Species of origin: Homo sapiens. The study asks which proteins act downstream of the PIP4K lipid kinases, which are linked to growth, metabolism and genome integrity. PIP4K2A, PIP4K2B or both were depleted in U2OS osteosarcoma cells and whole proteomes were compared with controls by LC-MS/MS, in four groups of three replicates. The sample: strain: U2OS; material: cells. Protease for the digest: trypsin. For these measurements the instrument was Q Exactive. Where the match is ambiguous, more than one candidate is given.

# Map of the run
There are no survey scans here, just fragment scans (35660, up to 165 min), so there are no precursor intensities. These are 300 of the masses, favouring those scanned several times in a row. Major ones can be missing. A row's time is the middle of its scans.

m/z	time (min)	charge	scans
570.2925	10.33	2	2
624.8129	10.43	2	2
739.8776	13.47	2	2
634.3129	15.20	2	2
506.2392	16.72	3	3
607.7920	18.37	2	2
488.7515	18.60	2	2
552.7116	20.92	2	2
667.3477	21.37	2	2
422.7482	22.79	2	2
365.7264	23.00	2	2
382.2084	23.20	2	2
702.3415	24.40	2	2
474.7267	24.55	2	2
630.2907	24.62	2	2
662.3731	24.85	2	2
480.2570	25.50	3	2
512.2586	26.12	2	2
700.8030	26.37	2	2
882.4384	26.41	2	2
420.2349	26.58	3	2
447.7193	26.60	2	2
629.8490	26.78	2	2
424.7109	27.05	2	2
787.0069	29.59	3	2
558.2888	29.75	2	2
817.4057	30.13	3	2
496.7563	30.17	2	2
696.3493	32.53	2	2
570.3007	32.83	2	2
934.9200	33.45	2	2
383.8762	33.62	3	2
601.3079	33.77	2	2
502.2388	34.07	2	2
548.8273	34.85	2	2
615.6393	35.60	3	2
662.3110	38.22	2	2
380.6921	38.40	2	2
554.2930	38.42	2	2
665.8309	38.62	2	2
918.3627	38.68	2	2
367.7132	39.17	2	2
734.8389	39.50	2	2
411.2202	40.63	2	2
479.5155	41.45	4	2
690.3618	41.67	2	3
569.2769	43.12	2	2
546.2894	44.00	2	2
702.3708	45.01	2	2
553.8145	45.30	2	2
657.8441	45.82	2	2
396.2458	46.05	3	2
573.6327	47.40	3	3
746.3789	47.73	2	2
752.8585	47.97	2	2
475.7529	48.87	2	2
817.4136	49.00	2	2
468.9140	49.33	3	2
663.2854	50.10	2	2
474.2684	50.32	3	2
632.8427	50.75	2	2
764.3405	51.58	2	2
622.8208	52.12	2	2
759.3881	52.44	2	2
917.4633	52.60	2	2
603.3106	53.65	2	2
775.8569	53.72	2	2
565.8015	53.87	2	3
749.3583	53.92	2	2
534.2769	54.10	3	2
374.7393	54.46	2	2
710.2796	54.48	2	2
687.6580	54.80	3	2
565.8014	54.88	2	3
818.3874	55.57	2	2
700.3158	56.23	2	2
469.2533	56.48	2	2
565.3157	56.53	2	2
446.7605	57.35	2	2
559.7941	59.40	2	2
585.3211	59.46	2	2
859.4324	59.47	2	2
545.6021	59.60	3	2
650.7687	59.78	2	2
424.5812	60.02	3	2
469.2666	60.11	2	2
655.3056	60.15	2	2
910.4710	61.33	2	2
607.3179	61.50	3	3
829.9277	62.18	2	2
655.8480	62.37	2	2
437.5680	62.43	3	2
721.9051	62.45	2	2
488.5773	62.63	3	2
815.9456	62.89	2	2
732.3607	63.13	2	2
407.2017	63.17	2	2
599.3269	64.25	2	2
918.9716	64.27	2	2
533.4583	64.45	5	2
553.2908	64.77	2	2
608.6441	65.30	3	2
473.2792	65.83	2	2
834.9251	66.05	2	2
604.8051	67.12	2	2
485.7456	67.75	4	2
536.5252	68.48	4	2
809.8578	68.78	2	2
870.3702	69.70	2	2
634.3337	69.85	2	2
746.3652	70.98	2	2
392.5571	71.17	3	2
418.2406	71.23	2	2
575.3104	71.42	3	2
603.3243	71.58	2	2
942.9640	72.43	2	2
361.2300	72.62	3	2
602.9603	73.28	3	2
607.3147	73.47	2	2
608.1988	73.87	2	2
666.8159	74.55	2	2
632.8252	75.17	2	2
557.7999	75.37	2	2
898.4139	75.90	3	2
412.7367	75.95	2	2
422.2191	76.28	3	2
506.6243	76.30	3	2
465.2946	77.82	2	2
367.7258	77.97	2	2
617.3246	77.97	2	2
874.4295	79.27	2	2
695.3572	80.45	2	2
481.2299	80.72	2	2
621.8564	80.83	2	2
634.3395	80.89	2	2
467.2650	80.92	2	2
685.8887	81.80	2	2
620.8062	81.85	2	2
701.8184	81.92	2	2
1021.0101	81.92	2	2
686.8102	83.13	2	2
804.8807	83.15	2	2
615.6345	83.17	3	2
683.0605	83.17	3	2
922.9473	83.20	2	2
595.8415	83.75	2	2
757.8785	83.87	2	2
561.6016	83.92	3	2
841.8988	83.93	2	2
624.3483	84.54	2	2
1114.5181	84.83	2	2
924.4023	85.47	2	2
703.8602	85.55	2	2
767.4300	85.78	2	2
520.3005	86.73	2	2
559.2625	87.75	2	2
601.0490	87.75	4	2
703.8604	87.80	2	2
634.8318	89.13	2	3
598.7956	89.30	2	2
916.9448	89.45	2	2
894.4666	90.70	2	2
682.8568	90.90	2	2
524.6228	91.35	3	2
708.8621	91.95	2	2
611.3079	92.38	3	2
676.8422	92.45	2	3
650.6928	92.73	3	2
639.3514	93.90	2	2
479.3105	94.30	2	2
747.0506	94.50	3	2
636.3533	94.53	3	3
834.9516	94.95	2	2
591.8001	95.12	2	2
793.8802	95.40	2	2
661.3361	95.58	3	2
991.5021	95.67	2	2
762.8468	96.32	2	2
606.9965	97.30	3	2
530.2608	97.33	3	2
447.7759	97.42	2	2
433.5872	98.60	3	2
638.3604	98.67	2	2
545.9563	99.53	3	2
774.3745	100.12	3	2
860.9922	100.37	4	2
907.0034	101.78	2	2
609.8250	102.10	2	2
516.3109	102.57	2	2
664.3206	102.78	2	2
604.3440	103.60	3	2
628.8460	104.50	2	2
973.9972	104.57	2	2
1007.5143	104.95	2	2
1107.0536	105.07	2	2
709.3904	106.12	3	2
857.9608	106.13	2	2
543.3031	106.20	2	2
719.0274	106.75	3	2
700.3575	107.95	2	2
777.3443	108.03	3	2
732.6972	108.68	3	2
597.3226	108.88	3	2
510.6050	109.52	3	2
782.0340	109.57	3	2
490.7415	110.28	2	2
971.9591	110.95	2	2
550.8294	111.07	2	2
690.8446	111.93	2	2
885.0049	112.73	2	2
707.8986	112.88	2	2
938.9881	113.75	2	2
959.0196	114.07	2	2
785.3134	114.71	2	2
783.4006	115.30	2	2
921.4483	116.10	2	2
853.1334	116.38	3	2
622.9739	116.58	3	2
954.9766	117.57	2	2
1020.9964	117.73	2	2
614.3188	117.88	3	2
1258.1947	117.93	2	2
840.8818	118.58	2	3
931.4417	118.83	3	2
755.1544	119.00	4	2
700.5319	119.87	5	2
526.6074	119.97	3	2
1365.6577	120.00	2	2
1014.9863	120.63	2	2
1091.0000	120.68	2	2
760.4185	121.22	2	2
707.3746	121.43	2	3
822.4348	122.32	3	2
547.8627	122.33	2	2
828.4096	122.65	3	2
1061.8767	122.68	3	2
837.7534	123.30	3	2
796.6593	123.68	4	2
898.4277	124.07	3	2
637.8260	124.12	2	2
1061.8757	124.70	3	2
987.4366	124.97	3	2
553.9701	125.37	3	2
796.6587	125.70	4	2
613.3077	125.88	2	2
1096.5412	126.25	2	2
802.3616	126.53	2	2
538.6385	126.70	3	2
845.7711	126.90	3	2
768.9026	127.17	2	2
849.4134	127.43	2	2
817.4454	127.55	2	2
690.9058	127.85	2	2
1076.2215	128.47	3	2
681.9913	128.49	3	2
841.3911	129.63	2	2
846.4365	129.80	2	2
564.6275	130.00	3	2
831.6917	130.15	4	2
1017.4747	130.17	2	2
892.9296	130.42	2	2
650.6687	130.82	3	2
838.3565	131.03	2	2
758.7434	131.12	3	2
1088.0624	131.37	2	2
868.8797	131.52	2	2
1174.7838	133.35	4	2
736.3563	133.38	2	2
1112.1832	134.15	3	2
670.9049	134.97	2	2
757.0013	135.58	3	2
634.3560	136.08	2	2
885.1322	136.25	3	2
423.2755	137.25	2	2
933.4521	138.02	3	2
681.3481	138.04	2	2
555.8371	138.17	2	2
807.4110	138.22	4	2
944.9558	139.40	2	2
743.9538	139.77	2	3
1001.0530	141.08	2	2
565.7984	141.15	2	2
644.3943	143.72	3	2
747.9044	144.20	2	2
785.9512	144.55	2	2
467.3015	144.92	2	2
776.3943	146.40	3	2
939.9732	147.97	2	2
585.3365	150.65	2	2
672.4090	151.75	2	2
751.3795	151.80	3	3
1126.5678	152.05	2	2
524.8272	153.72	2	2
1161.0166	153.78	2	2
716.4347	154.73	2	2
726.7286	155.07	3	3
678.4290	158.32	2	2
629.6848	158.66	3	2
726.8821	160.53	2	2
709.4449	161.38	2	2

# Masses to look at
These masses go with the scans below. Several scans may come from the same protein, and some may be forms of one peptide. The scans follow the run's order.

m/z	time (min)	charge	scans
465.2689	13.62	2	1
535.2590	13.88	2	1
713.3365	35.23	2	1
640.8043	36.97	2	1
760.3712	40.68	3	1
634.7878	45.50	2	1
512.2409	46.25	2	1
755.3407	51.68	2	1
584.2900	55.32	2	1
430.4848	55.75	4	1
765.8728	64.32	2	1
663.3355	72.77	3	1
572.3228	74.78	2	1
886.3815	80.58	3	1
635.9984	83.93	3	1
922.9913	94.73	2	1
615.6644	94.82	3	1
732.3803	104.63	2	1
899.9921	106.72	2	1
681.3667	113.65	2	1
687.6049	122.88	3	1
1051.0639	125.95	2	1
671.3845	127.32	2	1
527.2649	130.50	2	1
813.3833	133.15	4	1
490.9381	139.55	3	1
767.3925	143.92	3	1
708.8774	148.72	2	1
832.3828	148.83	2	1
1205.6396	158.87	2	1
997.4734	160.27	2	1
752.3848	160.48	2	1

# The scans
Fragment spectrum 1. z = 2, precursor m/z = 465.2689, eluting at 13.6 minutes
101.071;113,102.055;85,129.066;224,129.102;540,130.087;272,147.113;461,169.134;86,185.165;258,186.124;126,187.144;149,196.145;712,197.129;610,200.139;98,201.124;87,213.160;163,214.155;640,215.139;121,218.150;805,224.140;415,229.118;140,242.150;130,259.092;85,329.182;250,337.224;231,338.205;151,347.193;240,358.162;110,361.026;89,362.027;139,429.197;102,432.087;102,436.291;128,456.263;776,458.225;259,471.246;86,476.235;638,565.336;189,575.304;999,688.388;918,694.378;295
Matches:
1. QIIVEEAK	99%
From: Cofilin-2 (CFL2, Q9Y281)
Assignments:
101.071;113 a1,102.055;85 Imm-E,129.066;224 unassigned,129.102;540 y1-H2O,130.087;272 y1-NH3,147.113;461 y1,169.134;86 unassigned,185.165;258 int IV-CO,186.124;126 unassigned,187.144;149 unassigned,196.145;712 unassigned,197.129;610 unassigned,200.139;98 y2-H2O,201.124;87 y2-NH3,213.160;163 int IV,214.155;640 a2,215.139;121 unassigned,218.150;805 y2,224.140;415 b2-H2O,229.118;140 int VE,242.150;130 b2,259.092;85 int EE,329.182;250 y3-H2O,337.224;231 b3-H2O,338.205;151 b3-NH3,347.193;240 y3,358.162;110 int VEE,361.026;89 unassigned,362.027;139 unassigned,429.197;102 int VEEA,432.087;102 unassigned,436.291;128 b4-H2O,456.263;776 prec-H2O++,458.225;259 y4-H2O,471.246;86 int IVEE,476.235;638 y4,565.336;189 b5-H2O,575.304;999 y5,688.388;918 y6,694.378;295 b6-H2O

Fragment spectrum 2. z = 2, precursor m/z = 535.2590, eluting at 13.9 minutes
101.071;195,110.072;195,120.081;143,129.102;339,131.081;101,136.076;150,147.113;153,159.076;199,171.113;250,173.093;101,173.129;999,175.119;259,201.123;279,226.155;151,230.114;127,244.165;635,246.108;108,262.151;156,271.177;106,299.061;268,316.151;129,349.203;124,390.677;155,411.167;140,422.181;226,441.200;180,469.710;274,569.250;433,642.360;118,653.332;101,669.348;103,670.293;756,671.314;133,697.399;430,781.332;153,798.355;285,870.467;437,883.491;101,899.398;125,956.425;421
Matches:
1. LGTQTFC(+57.02)SR	99%
From: Extended synaptotagmin-1 (ESYT1, Q9BSJ8)
Assignments:
101.071;195 Imm-Q,110.072;195 unassigned,120.081;143 Imm-F,129.102;339 unassigned,131.081;101 int GT-CO,136.076;150 unassigned,147.113;153 unassigned,159.076;199 int GT,171.113;250 b2,173.093;101 unassigned,173.129;999 unassigned,175.119;259 y1,201.123;279 unassigned,226.155;151 unassigned,230.114;127 int TQ,244.165;635 a3,246.108;108 unassigned,262.151;156 y2,271.177;106 unassigned,299.061;268 unassigned,316.151;129 unassigned,349.203;124 unassigned,390.677;155 y6-H2O++,411.167;140 unassigned,422.181;226 y3,441.200;180 y7-H2O++,469.710;274 y8-H2O++,569.250;433 y4,642.360;118 unassigned,653.332;101 unassigned,669.348;103 unassigned,670.293;756 y5,671.314;133 unassigned,697.399;430 unassigned,781.332;153 y6-NH3,798.355;285 y6,870.467;437 unassigned,883.491;101 unassigned,899.398;125 y7,956.425;421 y8

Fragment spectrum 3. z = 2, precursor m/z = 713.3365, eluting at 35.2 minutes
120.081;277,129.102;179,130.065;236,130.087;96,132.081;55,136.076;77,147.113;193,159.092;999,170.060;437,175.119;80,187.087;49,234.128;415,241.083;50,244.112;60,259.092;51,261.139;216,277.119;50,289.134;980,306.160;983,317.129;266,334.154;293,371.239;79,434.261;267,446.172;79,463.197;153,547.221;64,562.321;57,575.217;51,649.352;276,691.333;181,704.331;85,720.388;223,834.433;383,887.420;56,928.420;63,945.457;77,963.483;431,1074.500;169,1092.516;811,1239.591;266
Matches:
1. WFEENASQSTVK	99%
From: Interleukin enhancer-binding factor 2 (ILF2, Q12905)
Assignments:
120.081;277 Imm-F,129.102;179 y1-H2O,130.065;236 unassigned,130.087;96 y1-NH3,132.081;55 unassigned,136.076;77 unassigned,147.113;193 y1,159.092;999 Imm-W,170.060;437 unassigned,175.119;80 unassigned,187.087;49 unassigned,234.128;415 unassigned,241.083;50 int EE-H2O,244.112;60 unassigned,259.092;51 int EE,261.139;216 unassigned,277.119;50 int FE,289.134;980 unassigned,306.160;983 a2,317.129;266 unassigned,334.154;293 b2,371.239;79 unassigned,434.261;267 y4,446.172;79 unassigned,463.197;153 b3,547.221;64 unassigned,562.321;57 y5,575.217;51 unassigned,649.352;276 y6,691.333;181 unassigned,704.331;85 prec-H2O++,720.388;223 y7,834.433;383 y8,887.420;56 unassigned,928.420;63 unassigned,945.457;77 y9-H2O,963.483;431 y9,1074.500;169 y10-H2O,1092.516;811 y10,1239.591;266 y11

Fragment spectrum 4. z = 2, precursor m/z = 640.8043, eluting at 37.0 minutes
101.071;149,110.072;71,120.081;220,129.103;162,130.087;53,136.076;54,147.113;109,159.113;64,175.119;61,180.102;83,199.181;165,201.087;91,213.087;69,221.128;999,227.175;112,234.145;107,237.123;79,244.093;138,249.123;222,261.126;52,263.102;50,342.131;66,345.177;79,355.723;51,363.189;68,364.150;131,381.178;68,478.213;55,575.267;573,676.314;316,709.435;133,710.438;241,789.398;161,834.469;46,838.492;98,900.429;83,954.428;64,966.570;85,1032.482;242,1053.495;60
Matches:
1. TFDQLTPDESK	99%
From: Reticulocalbin-1 (RCN1, Q15293)
Assignments:
101.071;149 Imm-Q,110.072;71 unassigned,120.081;220 Imm-F,129.103;162 y1-H2O,130.087;53 y1-NH3,136.076;54 unassigned,147.113;109 y1,159.113;64 unassigned,175.119;61 unassigned,180.102;83 unassigned,199.181;165 unassigned,201.087;91 unassigned,213.087;69 int PD,221.128;999 a2,227.175;112 unassigned,234.145;107 y2,237.123;79 unassigned,244.093;138 int DQ,249.123;222 b2,261.126;52 unassigned,263.102;50 int FD,342.131;66 int PDE,345.177;79 y3-H2O,355.723;51 unassigned,363.189;68 y3,364.150;131 b3,381.178;68 unassigned,478.213;55 y4,575.267;573 y5,676.314;316 y6,709.435;133 unassigned,710.438;241 unassigned,789.398;161 y7,834.469;46 unassigned,838.492;98 unassigned,900.429;83 y8-NH3,954.428;64 unassigned,966.570;85 unassigned,1032.482;242 y9,1053.495;60 unassigned

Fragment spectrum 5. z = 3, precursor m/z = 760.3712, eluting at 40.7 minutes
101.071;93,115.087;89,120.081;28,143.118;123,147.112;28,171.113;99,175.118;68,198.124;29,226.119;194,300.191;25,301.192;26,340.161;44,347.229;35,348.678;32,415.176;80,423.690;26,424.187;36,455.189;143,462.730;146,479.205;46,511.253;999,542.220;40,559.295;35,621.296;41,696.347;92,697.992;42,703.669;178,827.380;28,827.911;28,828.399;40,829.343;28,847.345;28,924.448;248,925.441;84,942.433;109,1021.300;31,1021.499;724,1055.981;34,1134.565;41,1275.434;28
Matches:
1. VAPQNDSFGTQLPPMHQQQR	99%
From: a variant or close relative of Far upstream element-binding protein 1 (FUBP1, Q96AE4)
Assignments:
101.071;93 Imm-Q,115.087;89 unassigned,120.081;28 Imm-F,143.118;123 a2,147.112;28 unassigned,171.113;99 b2,175.118;68 y1,198.124;29 int PQ-CO,226.119;194 int PQ,300.191;25 unassigned,301.192;26 unassigned,340.161;44 y5-NH3++,347.229;35 unassigned,348.678;32 y5++,415.176;80 unassigned,423.690;26 unassigned,424.187;36 unassigned,455.189;143 int PQND,462.730;146 y7++,479.205;46 unassigned,511.253;999 y8++,542.220;40 int PQNDS,559.295;35 y4,621.296;41 unassigned,696.347;92 y5,697.992;42 unassigned,703.669;178 y18+++,827.380;28 y6,827.911;28 y14++,828.399;40 unassigned,829.343;28 unassigned,847.345;28 unassigned,924.448;248 y7,925.441;84 unassigned,942.433;109 y16++,1021.300;31 unassigned,1021.499;724 y8,1055.981;34 unassigned,1134.565;41 y9,1275.434;28 unassigned

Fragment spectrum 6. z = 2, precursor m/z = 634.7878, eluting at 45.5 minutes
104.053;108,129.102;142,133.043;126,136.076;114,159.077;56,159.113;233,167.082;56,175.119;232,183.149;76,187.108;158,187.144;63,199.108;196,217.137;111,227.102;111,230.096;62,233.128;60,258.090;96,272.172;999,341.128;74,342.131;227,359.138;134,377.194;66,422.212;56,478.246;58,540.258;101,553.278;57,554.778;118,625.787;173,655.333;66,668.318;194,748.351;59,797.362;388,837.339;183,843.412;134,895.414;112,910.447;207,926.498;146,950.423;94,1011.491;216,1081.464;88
Matches:
1. C(+57.02)PTLEQYAMR	90%
From: T-complex protein 1 subunit epsilon (CCT5, P48643)
Assignments:
104.053;108 Imm-M,129.102;142 unassigned,133.043;126 a1,136.076;114 Imm-Y,159.077;56 unassigned,159.113;233 unassigned,167.082;56 unassigned,175.119;232 y1,183.149;76 unassigned,187.108;158 unassigned,187.144;63 unassigned,199.108;196 int PT,217.137;111 unassigned,227.102;111 unassigned,230.096;62 a2,233.128;60 unassigned,258.090;96 b2,272.172;999 unassigned,341.128;74 b3-H2O,342.131;227 unassigned,359.138;134 b3,377.194;66 y3,422.212;56 unassigned,478.246;58 unassigned,540.258;101 y4,553.278;57 unassigned,554.778;118 y9++,625.787;173 prec-H2O++,655.333;66 unassigned,668.318;194 y5,748.351;59 unassigned,797.362;388 y6,837.339;183 unassigned,843.412;134 unassigned,895.414;112 unassigned,910.447;207 y7,926.498;146 unassigned,950.423;94 unassigned,1011.491;216 y8,1081.464;88 unassigned

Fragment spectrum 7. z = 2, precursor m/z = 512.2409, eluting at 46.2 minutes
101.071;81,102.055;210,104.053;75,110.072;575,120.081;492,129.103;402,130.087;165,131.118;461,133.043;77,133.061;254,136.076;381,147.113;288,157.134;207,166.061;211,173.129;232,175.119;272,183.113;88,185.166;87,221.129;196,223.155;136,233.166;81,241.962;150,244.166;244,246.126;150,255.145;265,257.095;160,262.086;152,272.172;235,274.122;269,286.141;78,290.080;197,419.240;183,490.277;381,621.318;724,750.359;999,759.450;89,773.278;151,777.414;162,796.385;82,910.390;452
Matches:
1. LC(+57.02)EMAFPR	99%
From: Interleukin enhancer-binding factor 2 (ILF2, Q12905)
Assignments:
101.071;81 unassigned,102.055;210 Imm-E,104.053;75 Imm-M,110.072;575 unassigned,120.081;492 Imm-F,129.103;402 unassigned,130.087;165 unassigned,131.118;461 unassigned,133.043;77 Imm-C(cam),133.061;254 unassigned,136.076;381 unassigned,147.113;288 unassigned,157.134;207 unassigned,166.061;211 unassigned,173.129;232 unassigned,175.119;272 y1,183.113;88 unassigned,185.166;87 unassigned,221.129;196 unassigned,223.155;136 unassigned,233.166;81 unassigned,241.962;150 unassigned,244.166;244 unassigned,246.126;150 a2,255.145;265 y2-NH3,257.095;160 unassigned,262.086;152 int C(+57.02)E-CO,272.172;235 y2,274.122;269 b2,286.141;78 unassigned,290.080;197 int C(+57.02)E,419.240;183 y3,490.277;381 y4,621.318;724 y5,750.359;999 y6,759.450;89 unassigned,773.278;151 unassigned,777.414;162 unassigned,796.385;82 unassigned,910.390;452 y7

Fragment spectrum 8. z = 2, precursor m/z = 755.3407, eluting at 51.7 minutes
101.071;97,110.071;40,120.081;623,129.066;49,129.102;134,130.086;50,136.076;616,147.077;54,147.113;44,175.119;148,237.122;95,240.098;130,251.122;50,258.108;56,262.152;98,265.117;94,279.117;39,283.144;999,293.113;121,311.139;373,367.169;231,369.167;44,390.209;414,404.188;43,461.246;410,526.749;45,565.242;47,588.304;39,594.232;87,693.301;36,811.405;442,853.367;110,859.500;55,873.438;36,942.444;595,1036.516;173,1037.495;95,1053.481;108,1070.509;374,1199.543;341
Matches:
1. FYEQMN(-17.03)GPVAGASR	70%
From: Elongation factor 1-delta (EEF1D, P29692), if the peptide is right
Assignments:
101.071;97 Imm-Q,110.071;40 unassigned,120.081;623 Imm-F,129.066;49 int AG,129.102;134 unassigned,130.086;50 unassigned,136.076;616 Imm-Y,147.077;54 unassigned,147.113;44 unassigned,175.119;148 y1,237.122;95 unassigned,240.098;130 int EQ-H2O,251.122;50 unassigned,258.108;56 int EQ,262.152;98 y2,265.117;94 int YE-CO,279.117;39 unassigned,283.144;999 a2,293.113;121 int YE,311.139;373 b2,367.169;231 unassigned,369.167;44 unassigned,390.209;414 y4,404.188;43 unassigned,461.246;410 y5,526.749;45 y11-H2O++,565.242;47 unassigned,588.304;39 unassigned,594.232;87 unassigned,693.301;36 unassigned,811.405;442 y9,853.367;110 unassigned,859.500;55 unassigned,873.438;36 unassigned,942.444;595 y10,1036.516;173 unassigned,1037.495;95 unassigned,1053.481;108 y11-NH3,1070.509;374 y11,1199.543;341 y12

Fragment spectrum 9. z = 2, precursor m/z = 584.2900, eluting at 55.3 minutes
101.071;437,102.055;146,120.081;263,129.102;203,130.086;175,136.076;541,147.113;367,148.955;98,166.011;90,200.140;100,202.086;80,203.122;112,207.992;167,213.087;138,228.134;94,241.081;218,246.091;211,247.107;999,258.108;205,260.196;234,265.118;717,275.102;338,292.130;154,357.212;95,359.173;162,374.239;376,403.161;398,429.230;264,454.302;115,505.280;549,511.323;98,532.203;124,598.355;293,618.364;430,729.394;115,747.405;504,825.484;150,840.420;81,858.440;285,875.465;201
Matches:
1. EYQELMNIK	99%
From: Keratin, type II cytoskeletal 75 (KRT75, O95678) (or a close relative), a common contaminant
Assignments:
101.071;437 Imm-Q,102.055;146 a1,120.081;263 unassigned,129.102;203 y1-H2O,130.086;175 y1-NH3,136.076;541 Imm-Y,147.113;367 y1,148.955;98 unassigned,166.011;90 unassigned,200.140;100 int NI-CO,202.086;80 unassigned,203.122;112 unassigned,207.992;167 unassigned,213.087;138 unassigned,228.134;94 int NI,241.081;218 unassigned,246.091;211 int MN,247.107;999 unassigned,258.108;205 int QE,260.196;234 y2,265.118;717 a2,275.102;338 b2-H2O,292.130;154 int YQ,357.212;95 y3-NH3,359.173;162 int LMN,374.239;376 y3,403.161;398 b3-H2O,429.230;264 y7-H2O++,454.302;115 unassigned,505.280;549 y4,511.323;98 unassigned,532.203;124 b4-H2O,598.355;293 unassigned,618.364;430 y5,729.394;115 y6-H2O,747.405;504 y6,825.484;150 unassigned,840.420;81 unassigned,858.440;285 y7-NH3,875.465;201 y7

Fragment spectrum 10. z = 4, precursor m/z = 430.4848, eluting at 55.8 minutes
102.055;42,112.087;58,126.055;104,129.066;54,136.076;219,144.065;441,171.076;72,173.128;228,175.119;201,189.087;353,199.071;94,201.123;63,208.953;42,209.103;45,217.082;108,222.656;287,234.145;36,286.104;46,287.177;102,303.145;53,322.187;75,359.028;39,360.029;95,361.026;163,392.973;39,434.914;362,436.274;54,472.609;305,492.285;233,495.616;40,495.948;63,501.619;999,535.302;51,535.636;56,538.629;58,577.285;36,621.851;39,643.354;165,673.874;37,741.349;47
Matches:
1. DTSLYRPALEELRR	99%
From: 26S proteasome non-ATPase regulatory subunit 2 (PSMD2, Q13200)
Assignments:
102.055;42 Imm-E,112.087;58 Imm-R-NH3,126.055;104 unassigned,129.066;54 unassigned,136.076;219 Imm-Y,144.065;441 unassigned,171.076;72 unassigned,173.128;228 int SL-CO,175.119;201 y1,189.087;353 a2,199.071;94 b2-H2O,201.123;63 int SL,208.953;42 unassigned,209.103;45 unassigned,217.082;108 b2,222.656;287 y3++,234.145;36 unassigned,286.104;46 b3-H2O,287.177;102 y4++,303.145;53 unassigned,322.187;75 unassigned,359.028;39 unassigned,360.029;95 unassigned,361.026;163 unassigned,392.973;39 unassigned,434.914;362 y10+++,436.274;54 unassigned,472.609;305 y11+++,492.285;233 y8++,495.616;40 unassigned,495.948;63 unassigned,501.619;999 y12+++,535.302;51 y13+++,535.636;56 y13+++ isotope,538.629;58 unassigned,577.285;36 unassigned,621.851;39 unassigned,643.354;165 y10-NH3++,673.874;37 unassigned,741.349;47 unassigned

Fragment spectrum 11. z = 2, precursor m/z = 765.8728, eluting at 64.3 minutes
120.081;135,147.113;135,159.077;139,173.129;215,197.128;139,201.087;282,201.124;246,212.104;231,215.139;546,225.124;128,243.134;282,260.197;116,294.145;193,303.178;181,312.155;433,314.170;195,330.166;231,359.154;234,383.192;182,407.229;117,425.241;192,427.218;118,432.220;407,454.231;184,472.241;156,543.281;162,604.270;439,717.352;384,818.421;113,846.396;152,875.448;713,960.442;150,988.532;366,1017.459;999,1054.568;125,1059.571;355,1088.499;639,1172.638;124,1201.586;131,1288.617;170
Matches:
1. ELSLAGNELGDEGAR	99%
From: Ribonuclease inhibitor (RNH1, P13489)
Assignments:
120.081;135 unassigned,147.113;135 unassigned,159.077;139 unassigned,173.129;215 int LS-CO,197.128;139 unassigned,201.087;282 unassigned,201.124;246 int LS,212.104;231 unassigned,215.139;546 a2,225.124;128 b2-H2O,243.134;282 b2,260.197;116 unassigned,294.145;193 unassigned,303.178;181 y3,312.155;433 b3-H2O,314.170;195 unassigned,330.166;231 b3,359.154;234 unassigned,383.192;182 unassigned,407.229;117 unassigned,425.241;192 b4-H2O,427.218;118 unassigned,432.220;407 y4,454.231;184 unassigned,472.241;156 unassigned,543.281;162 unassigned,604.270;439 y6,717.352;384 y7,818.421;113 unassigned,846.396;152 y8,875.448;713 unassigned,960.442;150 y9,988.532;366 unassigned,1017.459;999 y10,1054.568;125 unassigned,1059.571;355 unassigned,1088.499;639 y11,1172.638;124 unassigned,1201.586;131 y12,1288.617;170 y13

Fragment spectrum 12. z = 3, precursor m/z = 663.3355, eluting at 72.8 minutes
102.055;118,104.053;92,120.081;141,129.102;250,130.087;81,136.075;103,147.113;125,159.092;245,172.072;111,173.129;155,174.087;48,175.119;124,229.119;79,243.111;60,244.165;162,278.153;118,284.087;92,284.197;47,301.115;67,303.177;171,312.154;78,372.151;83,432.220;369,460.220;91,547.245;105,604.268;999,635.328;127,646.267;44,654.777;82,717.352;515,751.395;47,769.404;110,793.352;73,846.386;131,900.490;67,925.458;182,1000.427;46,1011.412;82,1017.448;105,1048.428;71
Compared with scan 11, this peptide measures about 457.25 Da heavier. The peaks in common include scan 11's y3, y4, y6, y7, y8 and y10.
Matches:
1. ESLKELSLAGNELGDEGAR	99%
From: Ribonuclease inhibitor (RNH1, P13489)
Assignments:
102.055;118 a1,104.053;92 unassigned,120.081;141 unassigned,129.102;250 unassigned,130.087;81 unassigned,136.075;103 unassigned,147.113;125 unassigned,159.092;245 unassigned,172.072;111 int GN,173.129;155 unassigned,174.087;48 unassigned,175.119;124 y1,229.119;79 unassigned,243.111;60 int AGN,244.165;162 unassigned,278.153;118 unassigned,284.087;92 unassigned,284.197;47 unassigned,301.115;67 int GNE,303.177;171 y3,312.154;78 b3-H2O,372.151;83 int AGNE,432.220;369 y4,460.220;91 unassigned,547.245;105 y5,604.268;999 y6,635.328;127 unassigned,646.267;44 unassigned,654.777;82 unassigned,717.352;515 y7,751.395;47 unassigned,769.404;110 b7-H2O,793.352;73 unassigned,846.386;131 y8,900.490;67 b8,925.458;182 unassigned,1000.427;46 y10-NH3,1011.412;82 unassigned,1017.448;105 y10,1048.428;71 unassigned

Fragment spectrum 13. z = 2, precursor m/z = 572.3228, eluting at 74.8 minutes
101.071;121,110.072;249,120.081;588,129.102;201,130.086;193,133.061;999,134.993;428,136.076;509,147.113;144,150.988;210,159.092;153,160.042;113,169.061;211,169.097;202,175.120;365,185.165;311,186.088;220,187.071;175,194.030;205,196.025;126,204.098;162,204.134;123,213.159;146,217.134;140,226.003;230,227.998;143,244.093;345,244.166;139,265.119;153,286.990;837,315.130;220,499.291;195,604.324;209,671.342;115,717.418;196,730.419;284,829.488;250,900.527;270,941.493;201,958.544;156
Matches:
1. GQSALQEILGK	90%
From: Ras GTPase-activating-like protein IQGAP3 (IQGAP3, Q86VI3)
Assignments:
101.071;121 Imm-Q,110.072;249 unassigned,120.081;588 unassigned,129.102;201 y1-H2O,130.086;193 y1-NH3,133.061;999 unassigned,134.993;428 unassigned,136.076;509 unassigned,147.113;144 y1,150.988;210 unassigned,159.092;153 unassigned,160.042;113 unassigned,169.061;211 b2-NH3,169.097;202 unassigned,175.120;365 unassigned,185.165;311 unassigned,186.088;220 b2,187.071;175 unassigned,194.030;205 unassigned,196.025;126 unassigned,204.098;162 unassigned,204.134;123 y2,213.159;146 unassigned,217.134;140 unassigned,226.003;230 unassigned,227.998;143 unassigned,244.093;345 unassigned,244.166;139 unassigned,265.119;153 unassigned,286.990;837 unassigned,315.130;220 unassigned,499.291;195 unassigned,604.324;209 unassigned,671.342;115 unassigned,717.418;196 unassigned,730.419;284 unassigned,829.488;250 unassigned,900.527;270 unassigned,941.493;201 unassigned,958.544;156 y9

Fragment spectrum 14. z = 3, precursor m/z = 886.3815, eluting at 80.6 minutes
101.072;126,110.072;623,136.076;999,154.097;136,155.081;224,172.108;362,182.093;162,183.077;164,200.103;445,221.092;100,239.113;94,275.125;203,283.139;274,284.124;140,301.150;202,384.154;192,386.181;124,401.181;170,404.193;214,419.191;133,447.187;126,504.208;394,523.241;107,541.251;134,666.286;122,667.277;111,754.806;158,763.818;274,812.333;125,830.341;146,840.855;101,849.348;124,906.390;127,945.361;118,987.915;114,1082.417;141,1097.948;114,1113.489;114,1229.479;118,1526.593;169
Matches:
1. QATYGYYLGNPAEFHDSSDHHTF	90%
From: Reticulocalbin-1 (RCN1, Q15293)
Assignments:
101.072;126 a1,110.072;623 Imm-H,136.076;999 Imm-Y,154.097;136 unassigned,155.081;224 unassigned,172.108;362 a2,182.093;162 b2-H2O,183.077;164 b2-NH3,200.103;445 b2,221.092;100 int YG,239.113;94 int HT,275.125;203 int HH,283.139;274 b3-H2O,284.124;140 b3-NH3,301.150;202 b3,384.154;192 int YGY,386.181;124 y3-H2O,401.181;170 unassigned,404.193;214 y3,419.191;133 unassigned,447.187;126 b4-NH3,504.208;394 b5-NH3,523.241;107 y4-H2O,541.251;134 y4,666.286;122 b6-H2O,667.277;111 b6-NH3,754.806;158 y13-H2O++,763.818;274 y13++,812.333;125 y7-H2O,830.341;146 y7,840.855;101 unassigned,849.348;124 y15++,906.390;127 unassigned,945.361;118 y8,987.915;114 unassigned,1082.417;141 y9,1097.948;114 unassigned,1113.489;114 b10-H2O,1229.479;118 y10,1526.593;169 unassigned

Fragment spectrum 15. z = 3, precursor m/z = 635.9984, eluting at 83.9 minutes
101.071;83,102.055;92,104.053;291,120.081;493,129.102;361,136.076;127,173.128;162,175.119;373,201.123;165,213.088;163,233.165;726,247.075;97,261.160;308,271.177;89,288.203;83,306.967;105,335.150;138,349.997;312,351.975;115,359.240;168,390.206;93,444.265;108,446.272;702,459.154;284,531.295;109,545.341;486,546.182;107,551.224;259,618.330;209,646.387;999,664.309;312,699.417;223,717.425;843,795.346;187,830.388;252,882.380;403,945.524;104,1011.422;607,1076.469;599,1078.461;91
Matches:
1. KIMASSPDMDLATVSALR	99%
From: Pyrroline-5-carboxylate reductase 1, mitochondrial (PYCR1, P32322)
Assignments:
101.071;83 unassigned,102.055;92 unassigned,104.053;291 Imm-M,120.081;493 unassigned,129.102;361 unassigned,136.076;127 unassigned,173.128;162 int TV-CO,175.119;373 y1,201.123;165 int TV,213.088;163 int PD,233.165;726 unassigned,247.075;97 int DM,261.160;308 unassigned,271.177;89 y2-NH3,288.203;83 y2,306.967;105 unassigned,335.150;138 unassigned,349.997;312 unassigned,351.975;115 unassigned,359.240;168 y3,390.206;93 unassigned,444.265;108 b4,446.272;702 y4,459.154;284 int PDMD,531.295;109 b5,545.341;486 y5,546.182;107 unassigned,551.224;259 unassigned,618.330;209 b6,646.387;999 y6,664.309;312 unassigned,699.417;223 y7-H2O,717.425;843 y7,795.346;187 unassigned,830.388;252 unassigned,882.380;403 unassigned,945.524;104 unassigned,1011.422;607 unassigned,1076.469;599 b10,1078.461;91 unassigned

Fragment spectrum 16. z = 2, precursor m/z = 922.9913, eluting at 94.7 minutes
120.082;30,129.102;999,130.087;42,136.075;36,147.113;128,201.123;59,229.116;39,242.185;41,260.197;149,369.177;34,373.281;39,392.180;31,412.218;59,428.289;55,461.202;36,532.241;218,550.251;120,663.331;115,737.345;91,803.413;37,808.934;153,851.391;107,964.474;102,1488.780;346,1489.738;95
Matches:
1. DLKPSNLLLNTTC(+57.02)DLK	75%
2. DLKPSNLLINTTC(+57.02)DLK	15%
These differ only by I and L, which have the same mass.
From: Mitogen-activated protein kinase 1 (MAPK1, P28482) (or a close relative)
Assignments, assuming the first:
120.082;30 unassigned,129.102;999 y1-H2O,130.087;42 y1-NH3,136.075;36 unassigned,147.113;128 y1,201.123;59 a2,229.116;39 b2,242.185;41 y2-H2O,260.197;149 y2,369.177;34 unassigned,373.281;39 unassigned,392.180;31 unassigned,412.218;59 int PSNL,428.289;55 unassigned,461.202;36 unassigned,532.241;218 unassigned,550.251;120 unassigned,663.331;115 unassigned,737.345;91 y6,803.413;37 unassigned,808.934;153 y14++,851.391;107 y7,964.474;102 y8,1488.780;346 y13,1489.738;95 unassigned

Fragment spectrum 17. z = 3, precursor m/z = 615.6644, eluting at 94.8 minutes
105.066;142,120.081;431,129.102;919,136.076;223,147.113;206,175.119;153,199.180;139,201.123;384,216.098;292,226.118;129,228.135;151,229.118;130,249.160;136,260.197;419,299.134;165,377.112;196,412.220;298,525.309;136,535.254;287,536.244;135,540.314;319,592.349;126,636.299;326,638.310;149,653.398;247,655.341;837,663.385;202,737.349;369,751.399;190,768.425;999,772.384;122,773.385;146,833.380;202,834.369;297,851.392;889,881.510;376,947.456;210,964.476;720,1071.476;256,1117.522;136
Matches:
1. DLKPSNLLLNTTC(+57.02)DLK	85%
2. DLKPSNLLINTTC(+57.02)DLK	15%
These differ only by I and L, which have the same mass.
From: Mitogen-activated protein kinase 1 (MAPK1, P28482) (or a close relative)
Assignments, assuming the first:
105.066;142 unassigned,120.081;431 unassigned,129.102;919 y1-H2O,136.076;223 unassigned,147.113;206 y1,175.119;153 unassigned,199.180;139 unassigned,201.123;384 a2,216.098;292 int NT,226.118;129 unassigned,228.135;151 int NL,229.118;130 b2,249.160;136 unassigned,260.197;419 y2,299.134;165 int PSN,377.112;196 int TC(+57.02)D,412.220;298 int PSNL,525.309;136 unassigned,535.254;287 y4,536.244;135 unassigned,540.314;319 unassigned,592.349;126 unassigned,636.299;326 y5,638.310;149 b6-NH3,653.398;247 unassigned,655.341;837 b6,663.385;202 unassigned,737.349;369 y6,751.399;190 b7-NH3,768.425;999 b7,772.384;122 unassigned,773.385;146 unassigned,833.380;202 y7-H2O,834.369;297 y7-NH3,851.392;889 y7,881.510;376 b8,947.456;210 y8-NH3,964.476;720 y8,1071.476;256 unassigned,1117.522;136 unassigned

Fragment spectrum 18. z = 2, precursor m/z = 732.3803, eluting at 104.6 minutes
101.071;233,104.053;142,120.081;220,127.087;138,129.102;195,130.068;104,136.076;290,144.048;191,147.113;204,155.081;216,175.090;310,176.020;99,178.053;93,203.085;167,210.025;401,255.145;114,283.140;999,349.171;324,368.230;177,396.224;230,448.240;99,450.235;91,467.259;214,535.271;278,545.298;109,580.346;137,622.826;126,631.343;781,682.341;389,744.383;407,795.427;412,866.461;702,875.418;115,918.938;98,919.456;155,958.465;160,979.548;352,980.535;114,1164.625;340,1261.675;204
Matches:
1. MAPGQLALFSVSDK	99%
From: Bifunctional purine biosynthesis protein ATIC (ATIC, P31939)
Assignments:
101.071;233 Imm-Q,104.053;142 Imm-M,120.081;220 Imm-F,127.087;138 int PG-CO,129.102;195 y1-H2O,130.068;104 unassigned,136.076;290 unassigned,144.048;191 unassigned,147.113;204 y1,155.081;216 int PG,175.090;310 a2,176.020;99 unassigned,178.053;93 unassigned,203.085;167 b2,210.025;401 unassigned,255.145;114 unassigned,283.140;999 int PGQ,349.171;324 y3,368.230;177 unassigned,396.224;230 int PGQL,448.240;99 y4,450.235;91 unassigned,467.259;214 int PGQLA,535.271;278 y5,545.298;109 y10-H2O++,580.346;137 int PGQLAL,622.826;126 y12-NH3++,631.343;781 y12++,682.341;389 y6,744.383;407 unassigned,795.427;412 y7,866.461;702 y8,875.418;115 unassigned,918.938;98 unassigned,919.456;155 unassigned,958.465;160 unassigned,979.548;352 y9,980.535;114 unassigned,1164.625;340 y11,1261.675;204 y12

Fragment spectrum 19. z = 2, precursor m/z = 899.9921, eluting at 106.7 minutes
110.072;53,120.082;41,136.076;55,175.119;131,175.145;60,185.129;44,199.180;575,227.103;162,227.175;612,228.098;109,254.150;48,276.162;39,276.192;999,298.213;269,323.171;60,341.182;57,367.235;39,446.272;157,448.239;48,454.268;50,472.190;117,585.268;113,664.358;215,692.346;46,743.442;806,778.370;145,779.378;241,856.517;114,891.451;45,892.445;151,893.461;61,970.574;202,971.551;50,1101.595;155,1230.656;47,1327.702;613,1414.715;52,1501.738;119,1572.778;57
Matches:
1. IIASSPEMNLPTVSALR	99%
From: Pyrroline-5-carboxylate reductase 2 (PYCR2, Q96C36)
Assignments:
110.072;53 unassigned,120.082;41 unassigned,136.076;55 unassigned,175.119;131 y1,175.145;60 unassigned,185.129;44 int IA,199.180;575 a2,227.103;162 int PE,227.175;612 b2,228.098;109 unassigned,254.150;48 unassigned,276.162;39 unassigned,276.192;999 unassigned,298.213;269 b3,323.171;60 unassigned,341.182;57 unassigned,367.235;39 b4-H2O,446.272;157 y4,448.239;48 unassigned,454.268;50 b5-H2O,472.190;117 unassigned,585.268;113 int PEMNL,664.358;215 y12++,692.346;46 unassigned,743.442;806 y7,778.370;145 unassigned,779.378;241 unassigned,856.517;114 y8,891.451;45 unassigned,892.445;151 unassigned,893.461;61 unassigned,970.574;202 y9,971.551;50 unassigned,1101.595;155 y10,1230.656;47 y11,1327.702;613 y12,1414.715;52 y13,1501.738;119 unassigned,1572.778;57 y15

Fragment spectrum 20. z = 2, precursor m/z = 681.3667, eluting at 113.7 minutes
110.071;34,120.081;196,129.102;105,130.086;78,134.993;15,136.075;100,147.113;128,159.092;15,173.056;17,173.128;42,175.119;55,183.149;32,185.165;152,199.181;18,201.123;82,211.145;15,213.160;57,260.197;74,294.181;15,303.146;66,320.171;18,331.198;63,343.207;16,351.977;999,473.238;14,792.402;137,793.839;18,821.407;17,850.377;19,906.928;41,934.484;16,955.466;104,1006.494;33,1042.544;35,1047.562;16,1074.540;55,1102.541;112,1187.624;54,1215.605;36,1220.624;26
Matches:
1. YRPLFDYFLK	99%
From: Isoleucine--tRNA ligase, cytoplasmic (IARS1, P41252)
Assignments:
110.071;34 unassigned,120.081;196 Imm-F,129.102;105 y1-H2O,130.086;78 y1-NH3,134.993;15 unassigned,136.075;100 Imm-Y,147.113;128 y1,159.092;15 unassigned,173.056;17 unassigned,173.128;42 unassigned,175.119;55 unassigned,183.149;32 unassigned,185.165;152 unassigned,199.181;18 unassigned,201.123;82 unassigned,211.145;15 unassigned,213.160;57 unassigned,260.197;74 y2,294.181;15 unassigned,303.146;66 b2-NH3,320.171;18 b2,331.198;63 unassigned,343.207;16 unassigned,351.977;999 unassigned,473.238;14 int PLFD,792.402;137 b6,793.839;18 unassigned,821.407;17 unassigned,850.377;19 unassigned,906.928;41 unassigned,934.484;16 unassigned,955.466;104 b7,1006.494;33 unassigned,1042.544;35 unassigned,1047.562;16 unassigned,1074.540;55 a8,1102.541;112 b8,1187.624;54 a9,1215.605;36 b9,1220.624;26 unassigned

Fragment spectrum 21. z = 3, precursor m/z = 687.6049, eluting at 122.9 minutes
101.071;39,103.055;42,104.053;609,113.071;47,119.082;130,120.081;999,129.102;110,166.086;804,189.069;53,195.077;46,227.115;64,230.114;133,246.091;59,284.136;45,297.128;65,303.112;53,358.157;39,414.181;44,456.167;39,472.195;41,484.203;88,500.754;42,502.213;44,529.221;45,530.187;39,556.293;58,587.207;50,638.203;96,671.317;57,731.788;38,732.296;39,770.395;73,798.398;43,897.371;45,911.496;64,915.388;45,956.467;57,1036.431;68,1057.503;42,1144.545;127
Matches:
1. EEKDPGMGAMGGMGGGMGGGMF	60%
From: 60 kDa heat shock protein, mitochondrial (HSPD1, P10809), if the peptide is right
Assignments:
101.071;39 unassigned,103.055;42 unassigned,104.053;609 Imm-M,113.071;47 unassigned,119.082;130 unassigned,120.081;999 Imm-F,129.102;110 unassigned,166.086;804 y1,189.069;53 int GM,195.077;46 unassigned,227.115;64 unassigned,230.114;133 unassigned,246.091;59 int GMG,284.136;45 unassigned,297.128;65 y2,303.112;53 int GGMG,358.157;39 unassigned,414.181;44 int PGMGA,456.167;39 unassigned,472.195;41 unassigned,484.203;88 b4-H2O,500.754;42 unassigned,502.213;44 b4,529.221;45 unassigned,530.187;39 unassigned,556.293;58 unassigned,587.207;50 unassigned,638.203;96 unassigned,671.317;57 unassigned,731.788;38 b16++,732.296;39 b16++ isotope,770.395;73 unassigned,798.398;43 unassigned,897.371;45 b9-H2O,911.496;64 unassigned,915.388;45 b9,956.467;57 unassigned,1036.431;68 unassigned,1057.503;42 unassigned,1144.545;127 unassigned

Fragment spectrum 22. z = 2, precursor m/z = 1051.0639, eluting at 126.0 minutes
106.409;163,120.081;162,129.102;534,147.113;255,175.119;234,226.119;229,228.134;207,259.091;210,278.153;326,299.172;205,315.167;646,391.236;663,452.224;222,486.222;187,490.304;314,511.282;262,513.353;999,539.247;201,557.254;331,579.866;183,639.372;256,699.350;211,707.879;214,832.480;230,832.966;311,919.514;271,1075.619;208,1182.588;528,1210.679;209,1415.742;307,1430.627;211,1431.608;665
Matches:
1. KGEPVSAEDLGVSGALTVLMK	99%
From: C-1-tetrahydrofolate synthase, cytoplasmic (MTHFD1, P11586)
Assignments:
106.409;163 unassigned,120.081;162 unassigned,129.102;534 y1-H2O,147.113;255 y1,175.119;234 unassigned,226.119;229 unassigned,228.134;207 unassigned,259.091;210 unassigned,278.153;326 y2,299.172;205 unassigned,315.167;646 b3,391.236;663 y3,452.224;222 unassigned,486.222;187 unassigned,490.304;314 y4,511.282;262 b5,513.353;999 unassigned,539.247;201 unassigned,557.254;331 unassigned,579.866;183 unassigned,639.372;256 unassigned,699.350;211 b15++,707.879;214 y14-H2O++,832.480;230 y8,832.966;311 unassigned,919.514;271 y9,1075.619;208 y11,1182.588;528 b12,1210.679;209 unassigned,1415.742;307 y14-NH3,1430.627;211 unassigned,1431.608;665 unassigned
Likely co-fragmented peptide: EELNAISGPNEFAEFYNR, charge 2, m/z 1050.49; its peaks: y1 175.119, b2 259.091, y3 452.224, b4 486.222, b5 557.254, y12 1430.627

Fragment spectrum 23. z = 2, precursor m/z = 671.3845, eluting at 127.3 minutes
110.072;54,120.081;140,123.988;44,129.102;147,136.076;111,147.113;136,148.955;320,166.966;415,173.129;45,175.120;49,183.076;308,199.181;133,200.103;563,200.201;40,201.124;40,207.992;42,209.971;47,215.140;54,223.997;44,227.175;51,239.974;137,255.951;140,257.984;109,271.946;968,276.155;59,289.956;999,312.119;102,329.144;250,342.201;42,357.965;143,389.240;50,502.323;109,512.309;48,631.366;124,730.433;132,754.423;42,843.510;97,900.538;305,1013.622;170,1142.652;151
Matches:
1. AQELGLVELLEK	99%
From: Ras GTPase-activating-like protein IQGAP3 (IQGAP3, Q86VI3)
Assignments:
110.072;54 unassigned,120.081;140 unassigned,123.988;44 unassigned,129.102;147 y1-H2O,136.076;111 unassigned,147.113;136 y1,148.955;320 unassigned,166.966;415 unassigned,173.129;45 unassigned,175.120;49 unassigned,183.076;308 b2-NH3,199.181;133 unassigned,200.103;563 b2,200.201;40 unassigned,201.124;40 unassigned,207.992;42 unassigned,209.971;47 unassigned,215.140;54 unassigned,223.997;44 unassigned,227.175;51 unassigned,239.974;137 unassigned,255.951;140 unassigned,257.984;109 unassigned,271.946;968 unassigned,276.155;59 y2,289.956;999 unassigned,312.119;102 b3-NH3,329.144;250 b3,342.201;42 int LVE,357.965;143 unassigned,389.240;50 y3,502.323;109 y4,512.309;48 unassigned,631.366;124 y5,730.433;132 y6,754.423;42 unassigned,843.510;97 y7,900.538;305 y8,1013.622;170 y9,1142.652;151 unassigned

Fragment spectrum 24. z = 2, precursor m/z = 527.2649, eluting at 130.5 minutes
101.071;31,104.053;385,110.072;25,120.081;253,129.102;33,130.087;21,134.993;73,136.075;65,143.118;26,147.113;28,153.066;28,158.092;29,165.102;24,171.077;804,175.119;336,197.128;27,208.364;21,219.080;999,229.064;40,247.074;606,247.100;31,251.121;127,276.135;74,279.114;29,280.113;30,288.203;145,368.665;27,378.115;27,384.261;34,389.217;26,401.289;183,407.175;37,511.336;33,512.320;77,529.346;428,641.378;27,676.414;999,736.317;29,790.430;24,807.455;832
Matches:
1. DMMFQLLR	99%
From: Cyclin-dependent kinase 6 (CDK6, Q00534)
Assignments:
101.071;31 Imm-Q,104.053;385 Imm-M,110.072;25 unassigned,120.081;253 Imm-F,129.102;33 unassigned,130.087;21 unassigned,134.993;73 unassigned,136.075;65 unassigned,143.118;26 unassigned,147.113;28 unassigned,153.066;28 unassigned,158.092;29 y1-NH3,165.102;24 unassigned,171.077;804 unassigned,175.119;336 y1,197.128;27 unassigned,208.364;21 unassigned,219.080;999 a2,229.064;40 b2-H2O,247.074;606 b2,247.100;31 unassigned,251.121;127 int MF-CO,276.135;74 int FQ,279.114;29 int MF,280.113;30 unassigned,288.203;145 y2,368.665;27 unassigned,378.115;27 b3,384.261;34 y3-NH3,389.217;26 int FQL,401.289;183 y3,407.175;37 int MFQ,511.336;33 y4-H2O,512.320;77 y4-NH3,529.346;428 y4,641.378;27 unassigned,676.414;999 y5,736.317;29 unassigned,790.430;24 y6-NH3,807.455;832 y6

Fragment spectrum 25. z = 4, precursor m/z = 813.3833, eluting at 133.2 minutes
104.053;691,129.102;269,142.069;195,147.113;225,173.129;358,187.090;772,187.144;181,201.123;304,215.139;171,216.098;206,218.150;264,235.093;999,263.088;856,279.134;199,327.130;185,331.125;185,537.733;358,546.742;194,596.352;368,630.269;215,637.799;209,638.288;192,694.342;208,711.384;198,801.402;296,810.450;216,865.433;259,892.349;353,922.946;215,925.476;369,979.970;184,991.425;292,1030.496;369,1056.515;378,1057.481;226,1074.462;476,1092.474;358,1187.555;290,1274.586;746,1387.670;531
Matches:
1. MMVDKDGDVTVTNDGATILSMMDVDHQIAK	99%
From: T-complex protein 1 subunit epsilon (CCT5, P48643)
Assignments:
104.053;691 Imm-M,129.102;269 y1-H2O,142.069;195 unassigned,147.113;225 y1,173.129;358 unassigned,187.090;772 unassigned,187.144;181 int TI-CO,201.123;304 y2-NH3,215.139;171 int TI,216.098;206 int TN,218.150;264 y2,235.093;999 a2,263.088;856 b2,279.134;199 unassigned,327.130;185 unassigned,331.125;185 int TND,537.733;358 b10-H2O++,546.742;194 b10++,596.352;368 y5,630.269;215 unassigned,637.799;209 y11++,638.288;192 b12-NH3++,694.342;208 y12++,711.384;198 y6,801.402;296 y14++,810.450;216 y7,865.433;259 y16++,892.349;353 b8,922.946;215 y17++,925.476;369 y8,979.970;184 y18++,991.425;292 b9,1030.496;369 y19++,1056.515;378 y9,1057.481;226 unassigned,1074.462;476 b10-H2O,1092.474;358 b10,1187.555;290 y10,1274.586;746 y11,1387.670;531 y12

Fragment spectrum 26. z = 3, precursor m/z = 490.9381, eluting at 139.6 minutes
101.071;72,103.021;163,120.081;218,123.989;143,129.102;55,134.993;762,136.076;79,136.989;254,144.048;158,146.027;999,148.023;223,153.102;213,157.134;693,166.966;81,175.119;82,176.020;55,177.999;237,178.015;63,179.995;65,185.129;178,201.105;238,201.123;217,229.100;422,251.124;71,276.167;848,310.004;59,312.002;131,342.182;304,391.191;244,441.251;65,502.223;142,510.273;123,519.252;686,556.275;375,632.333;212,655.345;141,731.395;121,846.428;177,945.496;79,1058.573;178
Matches:
1. AIPMLVDVLQDTR	99%
From: Deoxyhypusine hydroxylase (DOHH, Q9BU89)
Assignments:
101.071;72 Imm-Q,103.021;163 unassigned,120.081;218 unassigned,123.989;143 unassigned,129.102;55 unassigned,134.993;762 unassigned,136.076;79 unassigned,136.989;254 unassigned,144.048;158 unassigned,146.027;999 unassigned,148.023;223 unassigned,153.102;213 unassigned,157.134;693 a2,166.966;81 unassigned,175.119;82 y1,176.020;55 unassigned,177.999;237 unassigned,178.015;63 unassigned,179.995;65 unassigned,185.129;178 b2,201.105;238 unassigned,201.123;217 unassigned,229.100;422 unassigned,251.124;71 y4-H2O++,276.167;848 y2,310.004;59 unassigned,312.002;131 unassigned,342.182;304 int IPM,391.191;244 y3,441.251;65 int PMLV,502.223;142 y4-NH3,510.273;123 unassigned,519.252;686 y4,556.275;375 int PMLVD,632.333;212 y5,655.345;141 int PMLVDV,731.395;121 y6,846.428;177 y7,945.496;79 y8,1058.573;178 y9

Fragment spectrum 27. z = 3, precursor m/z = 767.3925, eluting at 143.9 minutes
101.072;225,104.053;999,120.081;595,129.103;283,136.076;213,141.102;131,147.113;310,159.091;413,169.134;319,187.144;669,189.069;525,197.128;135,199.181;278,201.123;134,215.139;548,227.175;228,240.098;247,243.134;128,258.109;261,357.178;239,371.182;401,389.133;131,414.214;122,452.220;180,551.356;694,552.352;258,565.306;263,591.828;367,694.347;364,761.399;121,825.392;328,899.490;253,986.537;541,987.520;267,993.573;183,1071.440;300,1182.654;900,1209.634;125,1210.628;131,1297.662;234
Matches:
1. MGMSIIEQLDPVSFSNYLKK	90%
From: Protein MEMO1 (MEMO1, Q9Y316)
Assignments:
101.072;225 Imm-Q,104.053;999 Imm-M,120.081;595 Imm-F,129.103;283 y1-H2O,136.076;213 Imm-Y,141.102;131 unassigned,147.113;310 y1,159.091;413 unassigned,169.134;319 int PV-CO,187.144;669 unassigned,189.069;525 b2,197.128;135 int PV,199.181;278 int II-CO,201.123;134 int SI,215.139;548 int IE-CO,227.175;228 int II,240.098;247 int EQ-H2O,243.134;128 int IE,258.109;261 int EQ,357.178;239 int QLD,371.182;401 unassigned,389.133;131 b4-H2O,414.214;122 unassigned,452.220;180 unassigned,551.356;694 y4,552.352;258 unassigned,565.306;263 unassigned,591.828;367 y10++,694.347;364 unassigned,761.399;121 prec-H2O+++,825.392;328 unassigned,899.490;253 y7,986.537;541 y8,987.520;267 unassigned,993.573;183 unassigned,1071.440;300 unassigned,1182.654;900 y10,1209.634;125 unassigned,1210.628;131 unassigned,1297.662;234 unassigned

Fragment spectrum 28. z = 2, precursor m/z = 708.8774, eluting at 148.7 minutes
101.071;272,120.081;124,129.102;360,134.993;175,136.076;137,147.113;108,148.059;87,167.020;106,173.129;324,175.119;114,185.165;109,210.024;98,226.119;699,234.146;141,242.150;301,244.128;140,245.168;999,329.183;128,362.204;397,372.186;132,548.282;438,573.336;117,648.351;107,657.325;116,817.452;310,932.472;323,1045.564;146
Matches:
1. (+43.01)-SIQLDGLVWGASK	90%
From: Elongation factor 1-delta (EEF1D, P29692)
Assignments:
101.071;272 Imm-Q,120.081;124 unassigned,129.102;360 y1-H2O,134.993;175 unassigned,136.076;137 unassigned,147.113;108 y1,148.059;87 unassigned,167.020;106 unassigned,173.129;324 unassigned,175.119;114 unassigned,185.165;109 unassigned,210.024;98 unassigned,226.119;699 b2-H2O,234.146;141 y2,242.150;301 int IQ,244.128;140 b2,245.168;999 unassigned,329.183;128 unassigned,362.204;397 y4,372.186;132 b3,548.282;438 y5,573.336;117 unassigned,648.351;107 unassigned,657.325;116 b6,817.452;310 y8,932.472;323 y9,1045.564;146 y10

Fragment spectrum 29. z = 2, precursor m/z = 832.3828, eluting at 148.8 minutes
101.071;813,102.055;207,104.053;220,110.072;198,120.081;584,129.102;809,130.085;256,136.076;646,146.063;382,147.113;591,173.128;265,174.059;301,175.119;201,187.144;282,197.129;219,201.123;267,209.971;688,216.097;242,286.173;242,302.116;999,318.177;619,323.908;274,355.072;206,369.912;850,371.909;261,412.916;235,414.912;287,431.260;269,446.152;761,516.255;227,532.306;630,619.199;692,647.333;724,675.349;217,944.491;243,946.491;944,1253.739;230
Matches:
1. (+42.01)-MQSDDVIWDTLGNK	99%
From: Protein MAK16 homolog (MAK16, Q9BXY0)
Assignments:
101.071;813 Imm-Q,102.055;207 unassigned,104.053;220 Imm-M,110.072;198 unassigned,120.081;584 unassigned,129.102;809 y1-H2O,130.085;256 y1-NH3,136.076;646 unassigned,146.063;382 a1,147.113;591 y1,173.128;265 unassigned,174.059;301 b1,175.119;201 unassigned,187.144;282 unassigned,197.129;219 unassigned,201.123;267 unassigned,209.971;688 unassigned,216.097;242 int QS,286.173;242 unassigned,302.116;999 b2,318.177;619 y3,323.908;274 unassigned,355.072;206 unassigned,369.912;850 unassigned,371.909;261 unassigned,412.916;235 unassigned,414.912;287 unassigned,431.260;269 y4,446.152;761 int QSDD,516.255;227 unassigned,532.306;630 y5,619.199;692 b5,647.333;724 y6,675.349;217 unassigned,944.491;243 unassigned,946.491;944 y8,1253.739;230 unassigned

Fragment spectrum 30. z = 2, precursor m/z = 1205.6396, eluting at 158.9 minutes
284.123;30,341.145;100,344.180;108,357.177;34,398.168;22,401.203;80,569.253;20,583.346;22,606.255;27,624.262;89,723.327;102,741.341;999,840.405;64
Matches:
1. M(+15.99)QHSLAGQTYAVPLIQPDLRR	60%
From: WAS protein family homolog 2 (WASH2P, Q6VEQ5) (or a close relative), if the peptide is right
Assignments:
284.123;30 unassigned,341.145;100 int QPD,344.180;108 unassigned,357.177;34 unassigned,398.168;22 unassigned,401.203;80 unassigned,569.253;20 unassigned,583.346;22 unassigned,606.255;27 unassigned,624.262;89 unassigned,723.327;102 b7-H2O,741.341;999 b7,840.405;64 unassigned

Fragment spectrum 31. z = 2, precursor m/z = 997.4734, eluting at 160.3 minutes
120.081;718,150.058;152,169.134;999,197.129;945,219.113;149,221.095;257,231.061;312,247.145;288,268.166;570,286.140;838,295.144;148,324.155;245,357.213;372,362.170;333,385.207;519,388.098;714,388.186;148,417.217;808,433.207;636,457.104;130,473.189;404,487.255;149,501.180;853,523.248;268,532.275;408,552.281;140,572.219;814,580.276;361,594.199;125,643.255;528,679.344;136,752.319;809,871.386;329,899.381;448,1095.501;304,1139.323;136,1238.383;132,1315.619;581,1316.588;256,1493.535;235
Matches:
1. AVDVFFPPEAQNDFPVAM	90%
From: Clathrin heavy chain 1 (CLTC, Q00610) (or a close relative)
Assignments:
120.081;718 Imm-F,150.058;152 y1,169.134;999 unassigned,197.129;945 unassigned,219.113;149 unassigned,221.095;257 y2,231.061;312 unassigned,247.145;288 unassigned,268.166;570 int PVA,286.140;838 b3,295.144;148 unassigned,324.155;245 int PPE,357.213;372 a4,362.170;333 int DVF,385.207;519 b4,388.098;714 unassigned,388.186;148 unassigned,417.217;808 y4,433.207;636 unassigned,457.104;130 unassigned,473.189;404 unassigned,487.255;149 unassigned,501.180;853 unassigned,523.248;268 int PPEAQ,532.275;408 b5,552.281;140 unassigned,572.219;814 unassigned,580.276;361 unassigned,594.199;125 unassigned,643.255;528 unassigned,679.344;136 b6,752.319;809 unassigned,871.386;329 unassigned,899.381;448 unassigned,1095.501;304 unassigned,1139.323;136 unassigned,1238.383;132 unassigned,1315.619;581 b12,1316.588;256 unassigned,1493.535;235 unassigned

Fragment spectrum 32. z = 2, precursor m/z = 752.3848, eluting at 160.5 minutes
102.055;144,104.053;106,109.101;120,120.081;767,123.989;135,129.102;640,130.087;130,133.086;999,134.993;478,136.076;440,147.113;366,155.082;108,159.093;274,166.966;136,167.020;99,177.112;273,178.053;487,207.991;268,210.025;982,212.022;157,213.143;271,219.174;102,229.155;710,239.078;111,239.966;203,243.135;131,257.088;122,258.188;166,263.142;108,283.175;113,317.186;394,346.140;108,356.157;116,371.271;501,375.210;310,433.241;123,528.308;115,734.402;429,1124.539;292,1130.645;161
Matches: not identified

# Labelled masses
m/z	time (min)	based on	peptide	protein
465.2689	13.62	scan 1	QIIVEEAK	CFL2
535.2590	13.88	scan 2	LGTQTFC(+57.02)SR	ESYT1
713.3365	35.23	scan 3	WFEENASQSTVK	ILF2
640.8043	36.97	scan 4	TFDQLTPDESK	RCN1
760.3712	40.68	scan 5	VAPQNDSFGTQLPPMHQQQR	a variant or close relative of FUBP1
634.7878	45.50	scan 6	C(+57.02)PTLEQYAMR	CCT5
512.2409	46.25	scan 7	LC(+57.02)EMAFPR	ILF2
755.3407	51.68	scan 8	FYEQMN(-17.03)GPVAGASR (uncertain)	EEF1D, if the peptide is right
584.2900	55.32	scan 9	EYQELMNIK	KRT75 (or a close relative), a contaminant
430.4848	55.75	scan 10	DTSLYRPALEELRR	PSMD2
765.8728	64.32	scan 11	ELSLAGNELGDEGAR	RNH1
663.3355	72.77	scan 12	ESLKELSLAGNELGDEGAR	RNH1
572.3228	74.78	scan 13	GQSALQEILGK	IQGAP3
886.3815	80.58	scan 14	QATYGYYLGNPAEFHDSSDHHTF	RCN1
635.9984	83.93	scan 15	KIMASSPDMDLATVSALR	PYCR1
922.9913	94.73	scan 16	DLKPSNLLLNTTC(+57.02)DLK (I or L uncertain)	MAPK1 (or a close relative)
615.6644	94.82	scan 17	DLKPSNLLLNTTC(+57.02)DLK	MAPK1 (or a close relative)
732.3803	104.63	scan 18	MAPGQLALFSVSDK	ATIC
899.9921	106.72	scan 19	IIASSPEMNLPTVSALR	PYCR2
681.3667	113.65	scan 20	YRPLFDYFLK	IARS1
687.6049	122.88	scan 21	EEKDPGMGAMGGMGGGMGGGMF (uncertain)	HSPD1, if the peptide is right
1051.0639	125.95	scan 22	KGEPVSAEDLGVSGALTVLMK	MTHFD1
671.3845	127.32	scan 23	AQELGLVELLEK	IQGAP3
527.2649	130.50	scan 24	DMMFQLLR	CDK6
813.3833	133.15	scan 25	MMVDKDGDVTVTNDGATILSMMDVDHQIAK	CCT5
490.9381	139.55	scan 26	AIPMLVDVLQDTR	DOHH
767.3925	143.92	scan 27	MGMSIIEQLDPVSFSNYLKK	MEMO1
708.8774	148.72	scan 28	(+43.01)-SIQLDGLVWGASK	EEF1D
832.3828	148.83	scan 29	(+42.01)-MQSDDVIWDTLGNK	MAK16
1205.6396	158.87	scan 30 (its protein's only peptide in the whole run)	M(+15.99)QHSLAGQTYAVPLIQPDLRR (uncertain)	WASH2P (or a close relative), if the peptide is right (rests on one peptide)
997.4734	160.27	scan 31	AVDVFFPPEAQNDFPVAM	CLTC (or a close relative)
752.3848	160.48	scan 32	unlabelled	-

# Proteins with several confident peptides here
- Scans 3 and 7: 2 peptides of Interleukin enhancer-binding factor 2 (ILF2, Q12905). These scans cover residues 36-43 and 210-221 of its 390 residues.
- Scans 4 and 14: 2 peptides of Reticulocalbin-1 (RCN1, Q15293). These scans cover residues 71-81 and 142-164 of its 331 residues.
- Scans 6 and 25: 2 peptides of T-complex protein 1 subunit epsilon (CCT5, P48643). These scans cover residues 60-89 and 440-449 of its 541 residues.
- Scans 11 and 12: 2 peptides of Ribonuclease inhibitor (RNH1, P13489). These scans cover residues 284-302 of its 461 residues.
- Scans 13 and 23: 2 peptides of Ras GTPase-activating-like protein IQGAP3 (IQGAP3, Q86VI3). These scans cover residues 346-357 and 1048-1058 of its 1631 residues.